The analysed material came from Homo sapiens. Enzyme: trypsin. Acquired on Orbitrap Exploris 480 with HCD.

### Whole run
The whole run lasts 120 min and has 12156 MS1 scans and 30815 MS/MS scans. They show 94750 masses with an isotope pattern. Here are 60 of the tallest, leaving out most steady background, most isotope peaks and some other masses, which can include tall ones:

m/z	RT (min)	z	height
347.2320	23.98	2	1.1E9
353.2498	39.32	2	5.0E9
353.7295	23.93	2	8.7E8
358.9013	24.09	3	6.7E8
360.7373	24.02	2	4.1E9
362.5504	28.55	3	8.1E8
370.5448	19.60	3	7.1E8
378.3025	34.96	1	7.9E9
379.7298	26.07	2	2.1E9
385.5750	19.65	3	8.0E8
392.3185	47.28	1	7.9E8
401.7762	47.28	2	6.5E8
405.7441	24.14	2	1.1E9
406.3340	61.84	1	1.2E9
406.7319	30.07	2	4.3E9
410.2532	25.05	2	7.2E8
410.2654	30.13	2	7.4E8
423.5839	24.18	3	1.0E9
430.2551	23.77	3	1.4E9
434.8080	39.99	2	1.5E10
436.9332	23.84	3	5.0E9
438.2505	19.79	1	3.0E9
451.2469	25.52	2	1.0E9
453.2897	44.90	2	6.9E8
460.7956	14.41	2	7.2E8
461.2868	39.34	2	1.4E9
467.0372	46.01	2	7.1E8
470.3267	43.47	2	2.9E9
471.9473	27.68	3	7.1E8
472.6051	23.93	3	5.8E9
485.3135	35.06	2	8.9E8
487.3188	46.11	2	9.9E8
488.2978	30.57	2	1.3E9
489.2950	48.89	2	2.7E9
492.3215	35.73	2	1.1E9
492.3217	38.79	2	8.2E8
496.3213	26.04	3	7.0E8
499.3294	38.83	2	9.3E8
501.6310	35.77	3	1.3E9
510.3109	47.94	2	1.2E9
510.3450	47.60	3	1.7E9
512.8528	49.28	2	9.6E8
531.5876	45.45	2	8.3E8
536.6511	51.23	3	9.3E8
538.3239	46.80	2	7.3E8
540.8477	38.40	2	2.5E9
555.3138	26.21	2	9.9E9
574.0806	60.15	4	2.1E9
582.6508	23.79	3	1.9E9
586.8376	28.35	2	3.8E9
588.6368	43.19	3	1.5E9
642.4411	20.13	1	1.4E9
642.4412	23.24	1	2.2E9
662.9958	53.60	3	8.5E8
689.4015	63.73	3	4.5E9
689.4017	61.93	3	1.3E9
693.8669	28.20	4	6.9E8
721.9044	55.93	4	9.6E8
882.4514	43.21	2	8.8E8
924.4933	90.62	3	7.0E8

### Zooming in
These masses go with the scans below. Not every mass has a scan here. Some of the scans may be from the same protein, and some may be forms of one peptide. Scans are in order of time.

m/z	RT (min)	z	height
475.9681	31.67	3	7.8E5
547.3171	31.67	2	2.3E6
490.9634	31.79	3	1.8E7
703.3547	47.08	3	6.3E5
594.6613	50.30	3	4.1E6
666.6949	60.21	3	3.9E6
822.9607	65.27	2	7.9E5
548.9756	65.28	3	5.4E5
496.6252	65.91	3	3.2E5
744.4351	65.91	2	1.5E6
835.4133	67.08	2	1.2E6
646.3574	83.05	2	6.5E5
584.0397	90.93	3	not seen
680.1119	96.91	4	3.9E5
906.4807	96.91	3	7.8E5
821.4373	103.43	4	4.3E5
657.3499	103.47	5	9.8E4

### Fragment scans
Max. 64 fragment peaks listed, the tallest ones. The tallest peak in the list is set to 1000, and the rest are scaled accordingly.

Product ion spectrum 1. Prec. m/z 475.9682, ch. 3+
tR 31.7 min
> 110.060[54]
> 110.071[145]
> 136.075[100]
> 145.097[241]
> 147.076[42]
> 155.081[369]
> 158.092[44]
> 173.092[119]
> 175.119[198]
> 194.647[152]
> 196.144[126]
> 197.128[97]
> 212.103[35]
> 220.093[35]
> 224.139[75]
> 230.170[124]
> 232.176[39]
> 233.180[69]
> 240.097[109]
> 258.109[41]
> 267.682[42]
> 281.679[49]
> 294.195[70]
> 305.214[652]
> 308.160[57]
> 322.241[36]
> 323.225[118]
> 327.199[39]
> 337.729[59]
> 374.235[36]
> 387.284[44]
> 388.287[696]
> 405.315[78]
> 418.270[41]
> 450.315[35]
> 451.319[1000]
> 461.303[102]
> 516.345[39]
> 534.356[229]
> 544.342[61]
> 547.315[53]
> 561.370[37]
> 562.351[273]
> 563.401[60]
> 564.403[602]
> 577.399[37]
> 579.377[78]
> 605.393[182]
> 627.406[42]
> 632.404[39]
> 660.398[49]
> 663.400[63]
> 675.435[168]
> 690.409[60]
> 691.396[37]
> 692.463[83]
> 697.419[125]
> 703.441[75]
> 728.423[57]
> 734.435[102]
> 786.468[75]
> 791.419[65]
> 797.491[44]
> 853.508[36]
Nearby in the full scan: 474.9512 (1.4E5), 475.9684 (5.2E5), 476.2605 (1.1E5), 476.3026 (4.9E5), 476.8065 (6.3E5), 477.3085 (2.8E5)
Assigned peaks: 145.097 [a2] | 155.081 [b2-H2O] | 173.092 [b2] | 294.195 [b3-H2O++] | 305.214 [intact tag] | 451.319 [y1] | 564.403 [y2] | 577.399 [a3] | 605.393 [b3] | 627.406 [y5++] | 663.400 [TK(tmtpro)E internal] | 675.435 [y3-NH3] | 690.409 [K(tmtpro)EQ internal] | 692.463 [y3] | 734.435 [b4]
Rank 1: ATK(tmtpro)EQLK(tmtpro) [98%]
Source protein: Albumin (ALB, P02768)

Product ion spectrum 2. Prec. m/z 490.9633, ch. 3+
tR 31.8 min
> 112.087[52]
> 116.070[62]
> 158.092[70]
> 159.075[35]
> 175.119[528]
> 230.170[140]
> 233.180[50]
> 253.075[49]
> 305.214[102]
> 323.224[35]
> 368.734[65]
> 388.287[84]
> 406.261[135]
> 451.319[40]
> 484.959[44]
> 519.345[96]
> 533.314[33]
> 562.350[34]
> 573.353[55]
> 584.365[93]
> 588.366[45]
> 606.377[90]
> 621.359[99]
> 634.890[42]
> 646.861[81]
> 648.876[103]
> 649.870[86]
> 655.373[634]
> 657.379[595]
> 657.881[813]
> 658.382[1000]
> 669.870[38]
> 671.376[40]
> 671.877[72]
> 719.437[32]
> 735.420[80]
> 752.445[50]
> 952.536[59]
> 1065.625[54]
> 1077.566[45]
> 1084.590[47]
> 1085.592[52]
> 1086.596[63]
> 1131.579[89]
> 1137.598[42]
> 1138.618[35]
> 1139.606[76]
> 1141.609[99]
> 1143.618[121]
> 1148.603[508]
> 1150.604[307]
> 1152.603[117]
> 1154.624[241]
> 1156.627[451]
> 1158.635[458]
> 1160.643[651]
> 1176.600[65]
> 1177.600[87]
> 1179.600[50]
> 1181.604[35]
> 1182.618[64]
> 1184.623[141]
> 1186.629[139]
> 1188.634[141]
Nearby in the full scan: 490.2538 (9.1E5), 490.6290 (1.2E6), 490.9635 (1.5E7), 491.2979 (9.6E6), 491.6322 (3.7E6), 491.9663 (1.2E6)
Assigned peaks: 112.087 [imm. R-NH3] | 158.092 [y1-NH3] | 175.119 [y1] | 305.214 [intact tag] | 368.734 [y3++] | 406.261 [b1] | 484.959 [precursor-H2O+++] | 519.345 [b2] | 533.314 [y6++] | 584.365 [b5++] | 588.366 [b3-H2O] | 606.377 [b3] | 719.437 [y3-NH3] | 735.420 [b4] | 952.536 [y5] | 1065.625 [y6]
Rank 1: (tmtpro)-TLSEK(tmtpro)ER [99%]
Source protein: Albumin (ALB, P02768)

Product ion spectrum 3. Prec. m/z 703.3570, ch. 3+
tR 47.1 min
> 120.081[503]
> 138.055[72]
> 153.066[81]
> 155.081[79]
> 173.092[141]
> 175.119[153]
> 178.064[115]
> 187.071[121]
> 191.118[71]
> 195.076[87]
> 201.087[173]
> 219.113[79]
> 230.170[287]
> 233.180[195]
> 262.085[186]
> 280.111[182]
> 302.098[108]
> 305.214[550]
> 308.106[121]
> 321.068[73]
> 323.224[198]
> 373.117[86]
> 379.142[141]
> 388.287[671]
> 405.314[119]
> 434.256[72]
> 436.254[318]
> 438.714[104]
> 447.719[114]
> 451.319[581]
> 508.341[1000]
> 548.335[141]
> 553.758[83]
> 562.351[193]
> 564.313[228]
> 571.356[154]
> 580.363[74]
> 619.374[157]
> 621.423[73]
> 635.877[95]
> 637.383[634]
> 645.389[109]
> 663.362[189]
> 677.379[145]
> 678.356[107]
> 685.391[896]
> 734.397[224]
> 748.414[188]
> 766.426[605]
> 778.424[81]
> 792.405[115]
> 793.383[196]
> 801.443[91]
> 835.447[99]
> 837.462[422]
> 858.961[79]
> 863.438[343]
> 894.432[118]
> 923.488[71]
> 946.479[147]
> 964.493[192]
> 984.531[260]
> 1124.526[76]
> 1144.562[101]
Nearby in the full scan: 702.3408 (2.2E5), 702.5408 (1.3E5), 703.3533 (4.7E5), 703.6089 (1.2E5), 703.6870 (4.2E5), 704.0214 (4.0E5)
Assigned peaks: 120.081 [imm. F] | 173.092 [AE-CO internal] | 187.071 [b2] | 191.118 [FA-CO internal] | 201.087 [AE internal] | 219.113 [FA internal] | 262.085 [TC(cam) internal] | 280.111 [C(cam)F-CO internal] | 302.098 [b3] | 305.214 [intact tag] | 308.106 [C(cam)F internal] | 379.142 [C(cam)FA internal] | 451.319 [y1] | 508.341 [y2] | 548.335 [DK(tmtpro) internal] | 553.758 [b7-H2O++] | 562.351 [K(tmtpro)E internal] | 619.374 [y3-H2O] | 637.383 [y3] | 663.362 [DDK(tmtpro) internal] | 677.379 [DK(tmtpro)E internal] | 734.397 [b4] | 748.414 [y4-H2O] | 766.426 [y4] | 778.424 [DK(tmtpro)ET internal] | 792.405 [DDK(tmtpro)E internal] | 835.447 [a5] | 837.462 [y5] | 863.438 [b5] | 946.479 [b6-H2O] | 964.493 [b6] | 984.531 [y6] | 1124.526 [b7] | 1144.562 [y7]
Rank 1: ADDK(tmtpro)ETC(cam)FAEEGK(tmtpro) [90%]
Source protein: Albumin (ALB, P02768)

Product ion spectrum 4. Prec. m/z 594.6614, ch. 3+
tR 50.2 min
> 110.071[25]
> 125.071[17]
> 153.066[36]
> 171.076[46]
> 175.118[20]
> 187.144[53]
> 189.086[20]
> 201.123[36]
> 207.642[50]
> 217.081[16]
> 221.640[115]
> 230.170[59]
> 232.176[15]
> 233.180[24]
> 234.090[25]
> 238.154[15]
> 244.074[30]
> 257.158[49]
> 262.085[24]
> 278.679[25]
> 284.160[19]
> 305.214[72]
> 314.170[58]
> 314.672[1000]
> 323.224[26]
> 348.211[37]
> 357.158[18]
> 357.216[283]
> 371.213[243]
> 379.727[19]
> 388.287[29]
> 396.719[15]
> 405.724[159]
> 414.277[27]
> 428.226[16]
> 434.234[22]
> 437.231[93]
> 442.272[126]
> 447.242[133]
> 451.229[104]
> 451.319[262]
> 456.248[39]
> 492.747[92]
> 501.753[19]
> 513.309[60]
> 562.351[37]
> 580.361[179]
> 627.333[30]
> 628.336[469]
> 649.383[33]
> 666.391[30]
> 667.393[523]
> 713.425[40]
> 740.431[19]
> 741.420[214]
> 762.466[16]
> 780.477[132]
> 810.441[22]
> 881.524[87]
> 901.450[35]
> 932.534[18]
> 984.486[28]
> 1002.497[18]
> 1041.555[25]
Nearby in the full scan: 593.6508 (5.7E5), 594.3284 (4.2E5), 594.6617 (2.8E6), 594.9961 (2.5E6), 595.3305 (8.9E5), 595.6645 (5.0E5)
Assigned peaks: 110.071 [imm. H] | 189.086 [SE-CO internal] | 201.123 [LS internal] | 217.081 [SE internal] | 221.640 [b1++] | 234.090 [C(cam)T-CO internal] | 244.074 [C(cam)T-H2O internal] | 257.158 [b2++] | 262.085 [C(cam)T internal] | 305.214 [intact tag] | 314.672 [b3++] | 371.213 [b4++] | 414.277 [a1] | 442.272 [b1] | 451.229 [b5++] | 451.319 [y1] | 492.747 [b6-H2O++] | 501.753 [b6++] | 513.309 [b2] | 562.351 [y2-H2O] | 580.361 [y2] | 628.336 [b3] | 649.383 [y3-H2O] | 667.393 [y3] | 713.425 [a4] | 741.420 [b4] | 762.466 [y4-H2O] | 780.477 [y4] | 881.524 [y5] | 901.450 [b5] | 984.486 [b6-H2O] | 1002.497 [b6] | 1041.555 [y6]
Rank 1: (tmtpro)-HADIC(cam)TLSEK(tmtpro) [99%]
Source protein: Albumin (ALB, P02768)

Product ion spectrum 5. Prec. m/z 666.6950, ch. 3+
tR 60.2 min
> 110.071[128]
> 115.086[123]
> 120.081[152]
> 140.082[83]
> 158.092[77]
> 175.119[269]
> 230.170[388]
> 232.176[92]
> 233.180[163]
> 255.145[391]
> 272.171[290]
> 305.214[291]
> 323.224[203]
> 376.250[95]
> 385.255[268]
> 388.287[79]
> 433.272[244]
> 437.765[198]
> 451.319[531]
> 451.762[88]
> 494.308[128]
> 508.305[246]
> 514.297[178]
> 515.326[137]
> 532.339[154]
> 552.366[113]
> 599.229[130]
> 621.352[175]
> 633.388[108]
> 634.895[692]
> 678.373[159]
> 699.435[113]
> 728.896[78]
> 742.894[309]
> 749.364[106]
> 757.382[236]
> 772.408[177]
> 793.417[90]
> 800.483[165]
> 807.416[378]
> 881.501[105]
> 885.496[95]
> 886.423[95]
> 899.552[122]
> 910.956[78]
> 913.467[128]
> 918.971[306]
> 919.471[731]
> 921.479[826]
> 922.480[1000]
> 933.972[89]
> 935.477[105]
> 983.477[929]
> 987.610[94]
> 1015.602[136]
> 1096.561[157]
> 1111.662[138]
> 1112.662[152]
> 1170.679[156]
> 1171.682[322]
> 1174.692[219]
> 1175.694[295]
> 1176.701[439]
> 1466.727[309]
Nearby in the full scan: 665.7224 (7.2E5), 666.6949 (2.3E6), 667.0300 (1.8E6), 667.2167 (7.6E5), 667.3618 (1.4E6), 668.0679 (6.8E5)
Assigned peaks: 158.092 [y1-NH3] | 175.119 [y1] | 255.145 [y2-NH3] | 272.171 [y2] | 305.214 [intact tag] | 376.250 [b1] | 385.255 [y3] | 451.762 [b5++] | 508.305 [b6++] | 514.297 [y4] | 515.326 [b2-NH3] | 599.229 [PENEE internal] | 621.352 [b8++] | 678.373 [b9++] | 742.894 [b10++] | 757.382 [y6] | 772.408 [b4-NH3] | 807.416 [b11++] | 885.496 [b5-NH3] | 886.423 [y7] | 983.477 [y8] | 987.610 [a6] | 1015.602 [b6] | 1096.561 [y9] | 1112.662 [b7] | 1466.727 [y12]
Rank 1: (tmtpro)-ARPC(cam)IIPENEEIPR [99%]
Source protein: Isoform 2 of LIM and senescent cell antigen-like-containing domain protein 3 (LIMS3, P0CW19-2) (or a close relative)

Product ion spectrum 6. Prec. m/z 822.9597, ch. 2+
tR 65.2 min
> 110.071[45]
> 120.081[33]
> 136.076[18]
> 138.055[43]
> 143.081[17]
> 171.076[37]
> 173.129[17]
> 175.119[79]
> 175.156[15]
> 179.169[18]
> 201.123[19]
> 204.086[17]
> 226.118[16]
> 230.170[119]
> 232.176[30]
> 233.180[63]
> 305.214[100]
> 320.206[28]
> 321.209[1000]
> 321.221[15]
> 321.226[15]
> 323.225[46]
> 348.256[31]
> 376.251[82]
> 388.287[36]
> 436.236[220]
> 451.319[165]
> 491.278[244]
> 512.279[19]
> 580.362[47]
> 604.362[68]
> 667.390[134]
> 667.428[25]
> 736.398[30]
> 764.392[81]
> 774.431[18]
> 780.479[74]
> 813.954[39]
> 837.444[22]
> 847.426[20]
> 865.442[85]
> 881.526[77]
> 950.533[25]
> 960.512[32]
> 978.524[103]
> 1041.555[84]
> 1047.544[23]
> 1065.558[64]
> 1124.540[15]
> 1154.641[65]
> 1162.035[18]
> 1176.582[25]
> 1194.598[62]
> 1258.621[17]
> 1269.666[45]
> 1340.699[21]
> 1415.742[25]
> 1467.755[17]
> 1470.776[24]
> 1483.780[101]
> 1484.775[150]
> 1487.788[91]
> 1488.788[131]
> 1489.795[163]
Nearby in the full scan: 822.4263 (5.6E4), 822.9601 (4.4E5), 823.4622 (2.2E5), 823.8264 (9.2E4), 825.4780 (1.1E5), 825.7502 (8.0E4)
Against scan 4, the neutral mass is about 137.06 Da lighter. Shared peaks include that scan's y1, y2, y3, y4, y5 and y6. Moved by the same mass: that scan's b2 to 376.251 (b1 here), b3 to 491.278 (b2 here), b4 to 604.362 (b3 here), b5 to 764.392 (b4 here), b6 to 865.442 (b5 here).
Assigned peaks: 305.214 [intact tag] | 348.256 [a1] | 376.251 [b1] | 451.319 [y1] | 491.278 [b2] | 512.279 [y6-H2O++] | 580.362 [y2] | 604.362 [b3] | 667.390 [y3] | 736.398 [a4] | 764.392 [b4] | 780.479 [y4] | 813.954 [precursor-H2O++] | 837.444 [a5] | 847.426 [b5-H2O] | 865.442 [b5] | 881.526 [y5] | 950.533 [a6] | 960.512 [b6-H2O] | 978.524 [b6] | 1041.555 [y6] | 1047.544 [b7-H2O] | 1065.558 [b7] | 1154.641 [y7] | 1176.582 [b8-H2O] | 1194.598 [b8] | 1269.666 [y8]
Rank 1: (tmtpro)-ADIC(cam)TLSEK(tmtpro) [99%]
Source protein: Albumin (ALB, P02768)

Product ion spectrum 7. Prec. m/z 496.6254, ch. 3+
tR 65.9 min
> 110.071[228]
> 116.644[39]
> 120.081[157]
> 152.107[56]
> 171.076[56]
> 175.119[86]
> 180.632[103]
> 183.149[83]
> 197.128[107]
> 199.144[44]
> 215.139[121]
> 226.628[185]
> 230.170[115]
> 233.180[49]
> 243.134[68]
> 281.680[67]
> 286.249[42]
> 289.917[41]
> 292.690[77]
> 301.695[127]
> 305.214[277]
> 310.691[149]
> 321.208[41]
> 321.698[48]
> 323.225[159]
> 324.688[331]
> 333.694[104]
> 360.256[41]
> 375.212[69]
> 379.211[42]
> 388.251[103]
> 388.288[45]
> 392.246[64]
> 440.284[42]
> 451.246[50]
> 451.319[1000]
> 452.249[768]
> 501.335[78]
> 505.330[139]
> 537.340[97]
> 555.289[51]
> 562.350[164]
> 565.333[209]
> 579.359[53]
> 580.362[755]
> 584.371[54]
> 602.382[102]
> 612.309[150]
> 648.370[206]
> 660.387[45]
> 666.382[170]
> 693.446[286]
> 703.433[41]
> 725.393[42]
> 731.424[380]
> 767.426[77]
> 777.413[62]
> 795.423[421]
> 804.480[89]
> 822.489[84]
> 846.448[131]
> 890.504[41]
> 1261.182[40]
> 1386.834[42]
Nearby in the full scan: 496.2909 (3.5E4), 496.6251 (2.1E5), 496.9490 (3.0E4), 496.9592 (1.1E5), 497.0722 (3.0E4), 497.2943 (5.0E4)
Assigned peaks: 197.128 [LT-H2O internal] | 215.139 [LT internal] | 243.134 [EL internal] | 281.680 [y2-H2O++] | 305.214 [intact tag] | 451.319 [y1] | 452.249 [b1] | 501.335 [b2-CH4SO] | 537.340 [a2] | 562.350 [y2-H2O] | 565.333 [b2] | 580.362 [y2] | 602.382 [b3-CH4SO] | 648.370 [b3-H2O] | 666.382 [b3] | 693.446 [y3] | 731.424 [b4-CH4SO] | 767.426 [a4] | 777.413 [b4-H2O] | 795.423 [b4] | 804.480 [y4-H2O] | 822.489 [y4] | 890.504 [b5-H2O]
Rank 1: (tmtpro)-M(ox)LTELEK(tmtpro) [99%]
Source protein: Protein S100-A8 (S100A8, P05109)

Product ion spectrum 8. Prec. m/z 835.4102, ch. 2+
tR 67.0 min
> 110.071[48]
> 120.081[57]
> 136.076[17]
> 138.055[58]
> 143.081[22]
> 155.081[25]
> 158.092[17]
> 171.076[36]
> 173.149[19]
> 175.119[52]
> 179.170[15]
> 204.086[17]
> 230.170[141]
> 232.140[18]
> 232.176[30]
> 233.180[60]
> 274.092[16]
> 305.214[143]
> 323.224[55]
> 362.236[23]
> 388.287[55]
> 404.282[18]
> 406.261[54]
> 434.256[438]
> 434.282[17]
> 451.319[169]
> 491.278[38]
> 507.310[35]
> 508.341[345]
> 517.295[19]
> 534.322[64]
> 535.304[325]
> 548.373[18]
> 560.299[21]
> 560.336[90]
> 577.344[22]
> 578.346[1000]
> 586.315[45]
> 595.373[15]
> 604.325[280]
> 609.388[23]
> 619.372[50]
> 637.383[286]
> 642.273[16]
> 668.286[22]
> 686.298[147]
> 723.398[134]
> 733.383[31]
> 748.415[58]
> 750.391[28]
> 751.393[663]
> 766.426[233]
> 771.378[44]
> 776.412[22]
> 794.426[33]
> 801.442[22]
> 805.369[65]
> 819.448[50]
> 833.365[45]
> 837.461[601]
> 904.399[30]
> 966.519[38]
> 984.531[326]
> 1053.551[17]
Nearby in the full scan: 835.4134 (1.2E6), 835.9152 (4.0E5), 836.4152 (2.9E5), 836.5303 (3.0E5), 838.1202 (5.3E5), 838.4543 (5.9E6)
Compared with scan 3, the neutral mass is about 438.24 Da lighter. Shared peaks include scan 3's y1, y2, y3, y4, y5 and y6. Shifted by that mass: scan 3's b7 to 686.298 (b3 here).
Assigned peaks: 120.081 [imm. F] | 305.214 [intact tag] | 406.261 [a1] | 434.256 [b1] | 451.319 [y1] | 507.310 [a2] | 508.341 [y2] | 517.295 [b2-H2O] | 535.304 [b2] | 619.372 [y3-H2O] | 637.383 [y3] | 668.286 [b3-H2O] | 686.298 [b3] | 748.415 [y4-H2O] | 766.426 [y4] | 805.369 [a4] | 819.448 [y5-H2O] | 833.365 [b4] | 837.461 [y5] | 904.399 [b5] | 966.519 [y6-H2O] | 984.531 [y6]
Rank 1: (tmtpro)-ETC(triox)FAEEGK(tmtpro) [90%]
Source protein: Albumin (ALB, P02768)

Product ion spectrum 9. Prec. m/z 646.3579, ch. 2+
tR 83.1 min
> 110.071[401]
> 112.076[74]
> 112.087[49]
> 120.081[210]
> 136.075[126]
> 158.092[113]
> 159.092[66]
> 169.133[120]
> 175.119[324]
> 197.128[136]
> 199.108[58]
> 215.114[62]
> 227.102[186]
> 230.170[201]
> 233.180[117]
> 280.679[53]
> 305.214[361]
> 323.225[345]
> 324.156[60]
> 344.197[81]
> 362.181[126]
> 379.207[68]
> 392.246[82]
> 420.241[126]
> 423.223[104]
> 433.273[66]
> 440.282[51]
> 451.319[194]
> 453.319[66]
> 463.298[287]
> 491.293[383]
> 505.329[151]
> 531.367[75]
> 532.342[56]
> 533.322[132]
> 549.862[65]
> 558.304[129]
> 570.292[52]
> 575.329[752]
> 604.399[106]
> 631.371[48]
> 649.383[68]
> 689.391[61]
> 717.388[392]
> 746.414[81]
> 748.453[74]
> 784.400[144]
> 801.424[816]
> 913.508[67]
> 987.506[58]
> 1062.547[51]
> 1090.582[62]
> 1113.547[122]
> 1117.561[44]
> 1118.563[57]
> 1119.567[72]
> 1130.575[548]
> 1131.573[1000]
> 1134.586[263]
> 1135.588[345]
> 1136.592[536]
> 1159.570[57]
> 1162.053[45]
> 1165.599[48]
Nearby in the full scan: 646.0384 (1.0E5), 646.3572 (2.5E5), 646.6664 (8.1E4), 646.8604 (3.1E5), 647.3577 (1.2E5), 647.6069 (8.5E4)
Assigned peaks: 112.087 [imm. R-NH3] | 120.081 [imm. F] | 158.092 [y1-NH3] | 159.092 [imm. W] | 175.119 [y1] | 215.114 [y2-NH3] | 305.214 [intact tag] | 324.156 [PEP internal] | 344.197 [PVF internal] | 362.181 [y3-NH3] | 379.207 [y3] | 423.223 [PEPV internal] | 463.298 [a1] | 491.293 [b1] | 558.304 [y5-NH3] | 570.292 [PEPVF internal] | 575.329 [y5] | 689.391 [a3] | 717.388 [b3] | 784.400 [y7-NH3] | 801.424 [y7] | 913.508 [b5]
Rank 1: (tmtpro)-WPEPVFGR [80%]
Source protein: Mannan-binding lectin serine protease 2 (MASP2, O00187), if the peptide is right

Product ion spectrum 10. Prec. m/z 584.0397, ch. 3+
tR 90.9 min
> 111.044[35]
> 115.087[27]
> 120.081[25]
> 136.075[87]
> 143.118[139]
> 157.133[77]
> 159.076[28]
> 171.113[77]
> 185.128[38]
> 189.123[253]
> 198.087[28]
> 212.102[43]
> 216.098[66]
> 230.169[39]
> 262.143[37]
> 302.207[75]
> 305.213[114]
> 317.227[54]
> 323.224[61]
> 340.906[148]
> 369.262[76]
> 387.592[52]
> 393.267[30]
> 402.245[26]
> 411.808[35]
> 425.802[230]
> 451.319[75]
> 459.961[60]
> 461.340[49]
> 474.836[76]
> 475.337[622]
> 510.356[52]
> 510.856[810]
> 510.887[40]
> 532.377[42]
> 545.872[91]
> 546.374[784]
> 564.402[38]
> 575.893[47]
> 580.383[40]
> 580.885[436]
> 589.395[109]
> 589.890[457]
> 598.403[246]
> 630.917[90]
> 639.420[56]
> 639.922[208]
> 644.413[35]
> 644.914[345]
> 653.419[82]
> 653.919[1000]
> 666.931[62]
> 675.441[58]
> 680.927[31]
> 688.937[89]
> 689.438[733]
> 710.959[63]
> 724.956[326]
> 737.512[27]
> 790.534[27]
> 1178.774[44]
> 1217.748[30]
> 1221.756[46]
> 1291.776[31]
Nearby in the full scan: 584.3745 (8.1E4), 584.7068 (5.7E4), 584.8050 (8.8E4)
Assigned peaks: 157.133 [AL-CO internal] | 159.076 [AS internal] | 171.113 [y2-H2O] | 185.128 [AL internal] | 189.123 [y2] | 198.087 [SQ-H2O internal] | 216.098 [SQ internal] | 302.207 [y3] | 305.213 [intact tag] | 369.262 [b1++] | 425.802 [b2++] | 475.337 [b3++] | 510.856 [b4++] | 546.374 [b5++] | 580.885 [b6-H2O++] | 589.890 [b6++] | 644.914 [b7-H2O++] | 653.919 [b7++] | 680.927 [b8-NH3++] | 689.438 [b8++] | 724.956 [b9++] | 737.512 [b1] | 1178.774 [b6]
Rank 1: (tmtpro)-K(tmtpro)LVAASQAALGL [99%]
Source protein: Albumin (ALB, P02768)

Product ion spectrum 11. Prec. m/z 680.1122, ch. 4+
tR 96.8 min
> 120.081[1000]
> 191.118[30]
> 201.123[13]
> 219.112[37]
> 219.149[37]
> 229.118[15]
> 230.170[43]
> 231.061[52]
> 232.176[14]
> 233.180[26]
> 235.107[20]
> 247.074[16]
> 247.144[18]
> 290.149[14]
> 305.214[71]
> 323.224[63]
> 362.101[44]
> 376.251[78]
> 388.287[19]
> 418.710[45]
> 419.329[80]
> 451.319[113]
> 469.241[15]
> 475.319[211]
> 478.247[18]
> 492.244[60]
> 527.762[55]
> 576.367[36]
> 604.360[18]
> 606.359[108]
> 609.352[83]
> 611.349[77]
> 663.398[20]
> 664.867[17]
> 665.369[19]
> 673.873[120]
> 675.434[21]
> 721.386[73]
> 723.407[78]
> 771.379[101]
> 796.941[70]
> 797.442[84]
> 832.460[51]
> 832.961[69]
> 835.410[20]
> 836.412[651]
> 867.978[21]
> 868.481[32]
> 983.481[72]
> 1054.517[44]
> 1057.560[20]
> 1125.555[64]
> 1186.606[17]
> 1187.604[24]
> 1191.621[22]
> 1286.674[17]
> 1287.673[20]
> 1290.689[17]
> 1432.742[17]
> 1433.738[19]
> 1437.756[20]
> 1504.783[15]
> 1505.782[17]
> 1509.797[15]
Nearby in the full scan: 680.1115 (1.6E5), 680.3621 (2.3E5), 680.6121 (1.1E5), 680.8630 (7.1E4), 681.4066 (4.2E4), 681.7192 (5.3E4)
Assigned peaks: 120.081 [imm. F] | 191.118 [FA-CO internal] | 219.112 [FA internal] | 219.149 [FV-CO internal] | 231.061 [DD internal] | 247.074 [MD internal] | 247.144 [FV internal] | 290.149 [FAA internal] | 305.214 [intact tag] | 362.101 [MDD internal] | 376.251 [b1] | 451.319 [y1] | 475.319 [b2] | 576.367 [E(me)K(tmtpro) internal] | 606.359 [b3] | 611.349 [y2] | 664.867 [y5-H2O++] | 665.369 [y5-H2O++ isotope] | 673.873 [y5++] | 675.434 [VE(me)K(tmtpro) internal] | 721.386 [b4] | 723.407 [y6++] | 771.379 [y3] | 796.941 [y7++] | 797.442 [y7++ isotope] | 832.460 [y8++] | 832.961 [y8++ isotope] | 836.412 [b5] | 867.978 [y9++] | 868.481 [y9++ isotope] | 983.481 [b6] | 1054.517 [b7] | 1125.555 [b8]
Rank 1: (tmtpro)-AVMDDFAAFVE(me)K(tmtpro)C(cam)C(cam)K(tmtpro) [90%]
Source protein: Albumin (ALB, P02768)

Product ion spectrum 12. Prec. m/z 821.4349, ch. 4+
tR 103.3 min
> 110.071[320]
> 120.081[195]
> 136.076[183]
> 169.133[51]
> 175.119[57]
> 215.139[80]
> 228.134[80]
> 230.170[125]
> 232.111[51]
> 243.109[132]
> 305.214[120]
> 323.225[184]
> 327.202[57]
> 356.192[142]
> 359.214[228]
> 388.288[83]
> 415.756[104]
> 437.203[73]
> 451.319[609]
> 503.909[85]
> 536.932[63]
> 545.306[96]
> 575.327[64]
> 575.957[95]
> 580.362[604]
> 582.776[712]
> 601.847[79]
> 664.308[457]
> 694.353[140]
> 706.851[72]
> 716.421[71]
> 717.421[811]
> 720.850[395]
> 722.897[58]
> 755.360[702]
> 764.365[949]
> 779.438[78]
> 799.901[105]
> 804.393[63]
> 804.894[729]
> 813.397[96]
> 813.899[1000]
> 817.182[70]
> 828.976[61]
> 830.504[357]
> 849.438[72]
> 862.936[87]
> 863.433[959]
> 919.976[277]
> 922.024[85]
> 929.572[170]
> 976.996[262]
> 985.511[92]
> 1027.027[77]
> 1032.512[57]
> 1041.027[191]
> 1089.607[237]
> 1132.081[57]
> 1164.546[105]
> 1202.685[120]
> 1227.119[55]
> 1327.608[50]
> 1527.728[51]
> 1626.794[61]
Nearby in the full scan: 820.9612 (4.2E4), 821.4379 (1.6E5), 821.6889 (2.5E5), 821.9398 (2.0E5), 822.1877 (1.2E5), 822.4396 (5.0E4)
Assigned peaks: 110.071 [imm. H] | 136.076 [imm. Y] | 228.134 [LN internal] | 243.109 [NQ internal] | 305.214 [intact tag] | 327.202 [VLN internal] | 356.192 [LNQ internal] | 359.214 [y3++] | 415.756 [y4++] | 451.319 [y1] | 545.306 [y6++] | 575.327 [b2-NH3] | 580.362 [y2] | 582.776 [b7++] | 601.847 [y7++] | 664.308 [b8++] | 717.421 [y3] | 720.850 [b9++] | 722.897 [y9++] | 755.360 [b10-H2O++] | 764.365 [b10++] | 779.438 [y10++] | 804.894 [b11-H2O++] | 813.899 [b11++] | 817.182 [precursor-NH3++++] | 828.976 [y11++] | 830.504 [y4] | 849.438 [b4] | 863.433 [b12++] | 919.976 [b13++] | 922.024 [y13++] | 929.572 [y5] | 976.996 [b14++] | 1041.027 [b15++] | 1089.607 [y6] | 1164.546 [b7] | 1202.685 [y7] | 1227.119 [b18++] | 1327.608 [b8] | 1527.728 [b10] | 1626.794 [b11]
Rank 1: (tmtpro)-RMPC(cam)AEDYLSVVLNQLC(cam)VLHEK(tmtpro) [99%]
Source protein: Albumin (ALB, P02768)

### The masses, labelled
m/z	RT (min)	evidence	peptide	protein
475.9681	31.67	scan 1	ATK(tmtpro)EQLK(tmtpro)	ALB
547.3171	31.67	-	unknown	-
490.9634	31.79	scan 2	(tmtpro)-TLSEK(tmtpro)ER	ALB
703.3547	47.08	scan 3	ADDK(tmtpro)ETC(cam)FAEEGK(tmtpro)	ALB
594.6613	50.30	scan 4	(tmtpro)-HADIC(cam)TLSEK(tmtpro)	ALB
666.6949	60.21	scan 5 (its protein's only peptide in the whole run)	(tmtpro)-ARPC(cam)IIPENEEIPR	LIMS3 (or a close relative) (rests on one peptide)
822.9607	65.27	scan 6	(tmtpro)-ADIC(cam)TLSEK(tmtpro)	ALB
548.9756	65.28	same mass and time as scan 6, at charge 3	(tmtpro)-ADIC(cam)TLSEK(tmtpro)	ALB
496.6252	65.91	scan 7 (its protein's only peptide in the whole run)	(tmtpro)-M(ox)LTELEK(tmtpro)	S100A8 (rests on one peptide)
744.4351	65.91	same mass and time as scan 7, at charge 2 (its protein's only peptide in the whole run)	(tmtpro)-M(ox)LTELEK(tmtpro)	S100A8 (rests on one peptide)
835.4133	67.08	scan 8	(tmtpro)-ETC(triox)FAEEGK(tmtpro)	ALB
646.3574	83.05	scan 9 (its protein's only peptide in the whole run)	(tmtpro)-WPEPVFGR (uncertain)	MASP2, if the peptide is right (rests on one peptide)
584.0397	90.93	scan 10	(tmtpro)-K(tmtpro)LVAASQAALGL	ALB
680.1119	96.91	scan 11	(tmtpro)-AVMDDFAAFVE(me)K(tmtpro)C(cam)C(cam)K(tmtpro)	ALB
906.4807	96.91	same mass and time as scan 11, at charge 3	(tmtpro)-AVMDDFAAFVE(me)K(tmtpro)C(cam)C(cam)K(tmtpro)	ALB
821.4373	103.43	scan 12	(tmtpro)-RMPC(cam)AEDYLSVVLNQLC(cam)VLHEK(tmtpro)	ALB
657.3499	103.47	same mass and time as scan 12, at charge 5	(tmtpro)-RMPC(cam)AEDYLSVVLNQLC(cam)VLHEK(tmtpro)	ALB

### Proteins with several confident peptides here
- Scans 1, 2, 3, 4, 6, 8, 10, 11 and 12: 9 peptides of Albumin (ALB, P02768). These scans cover residues 469-490, 534-545 and 563-609 of its 609 residues.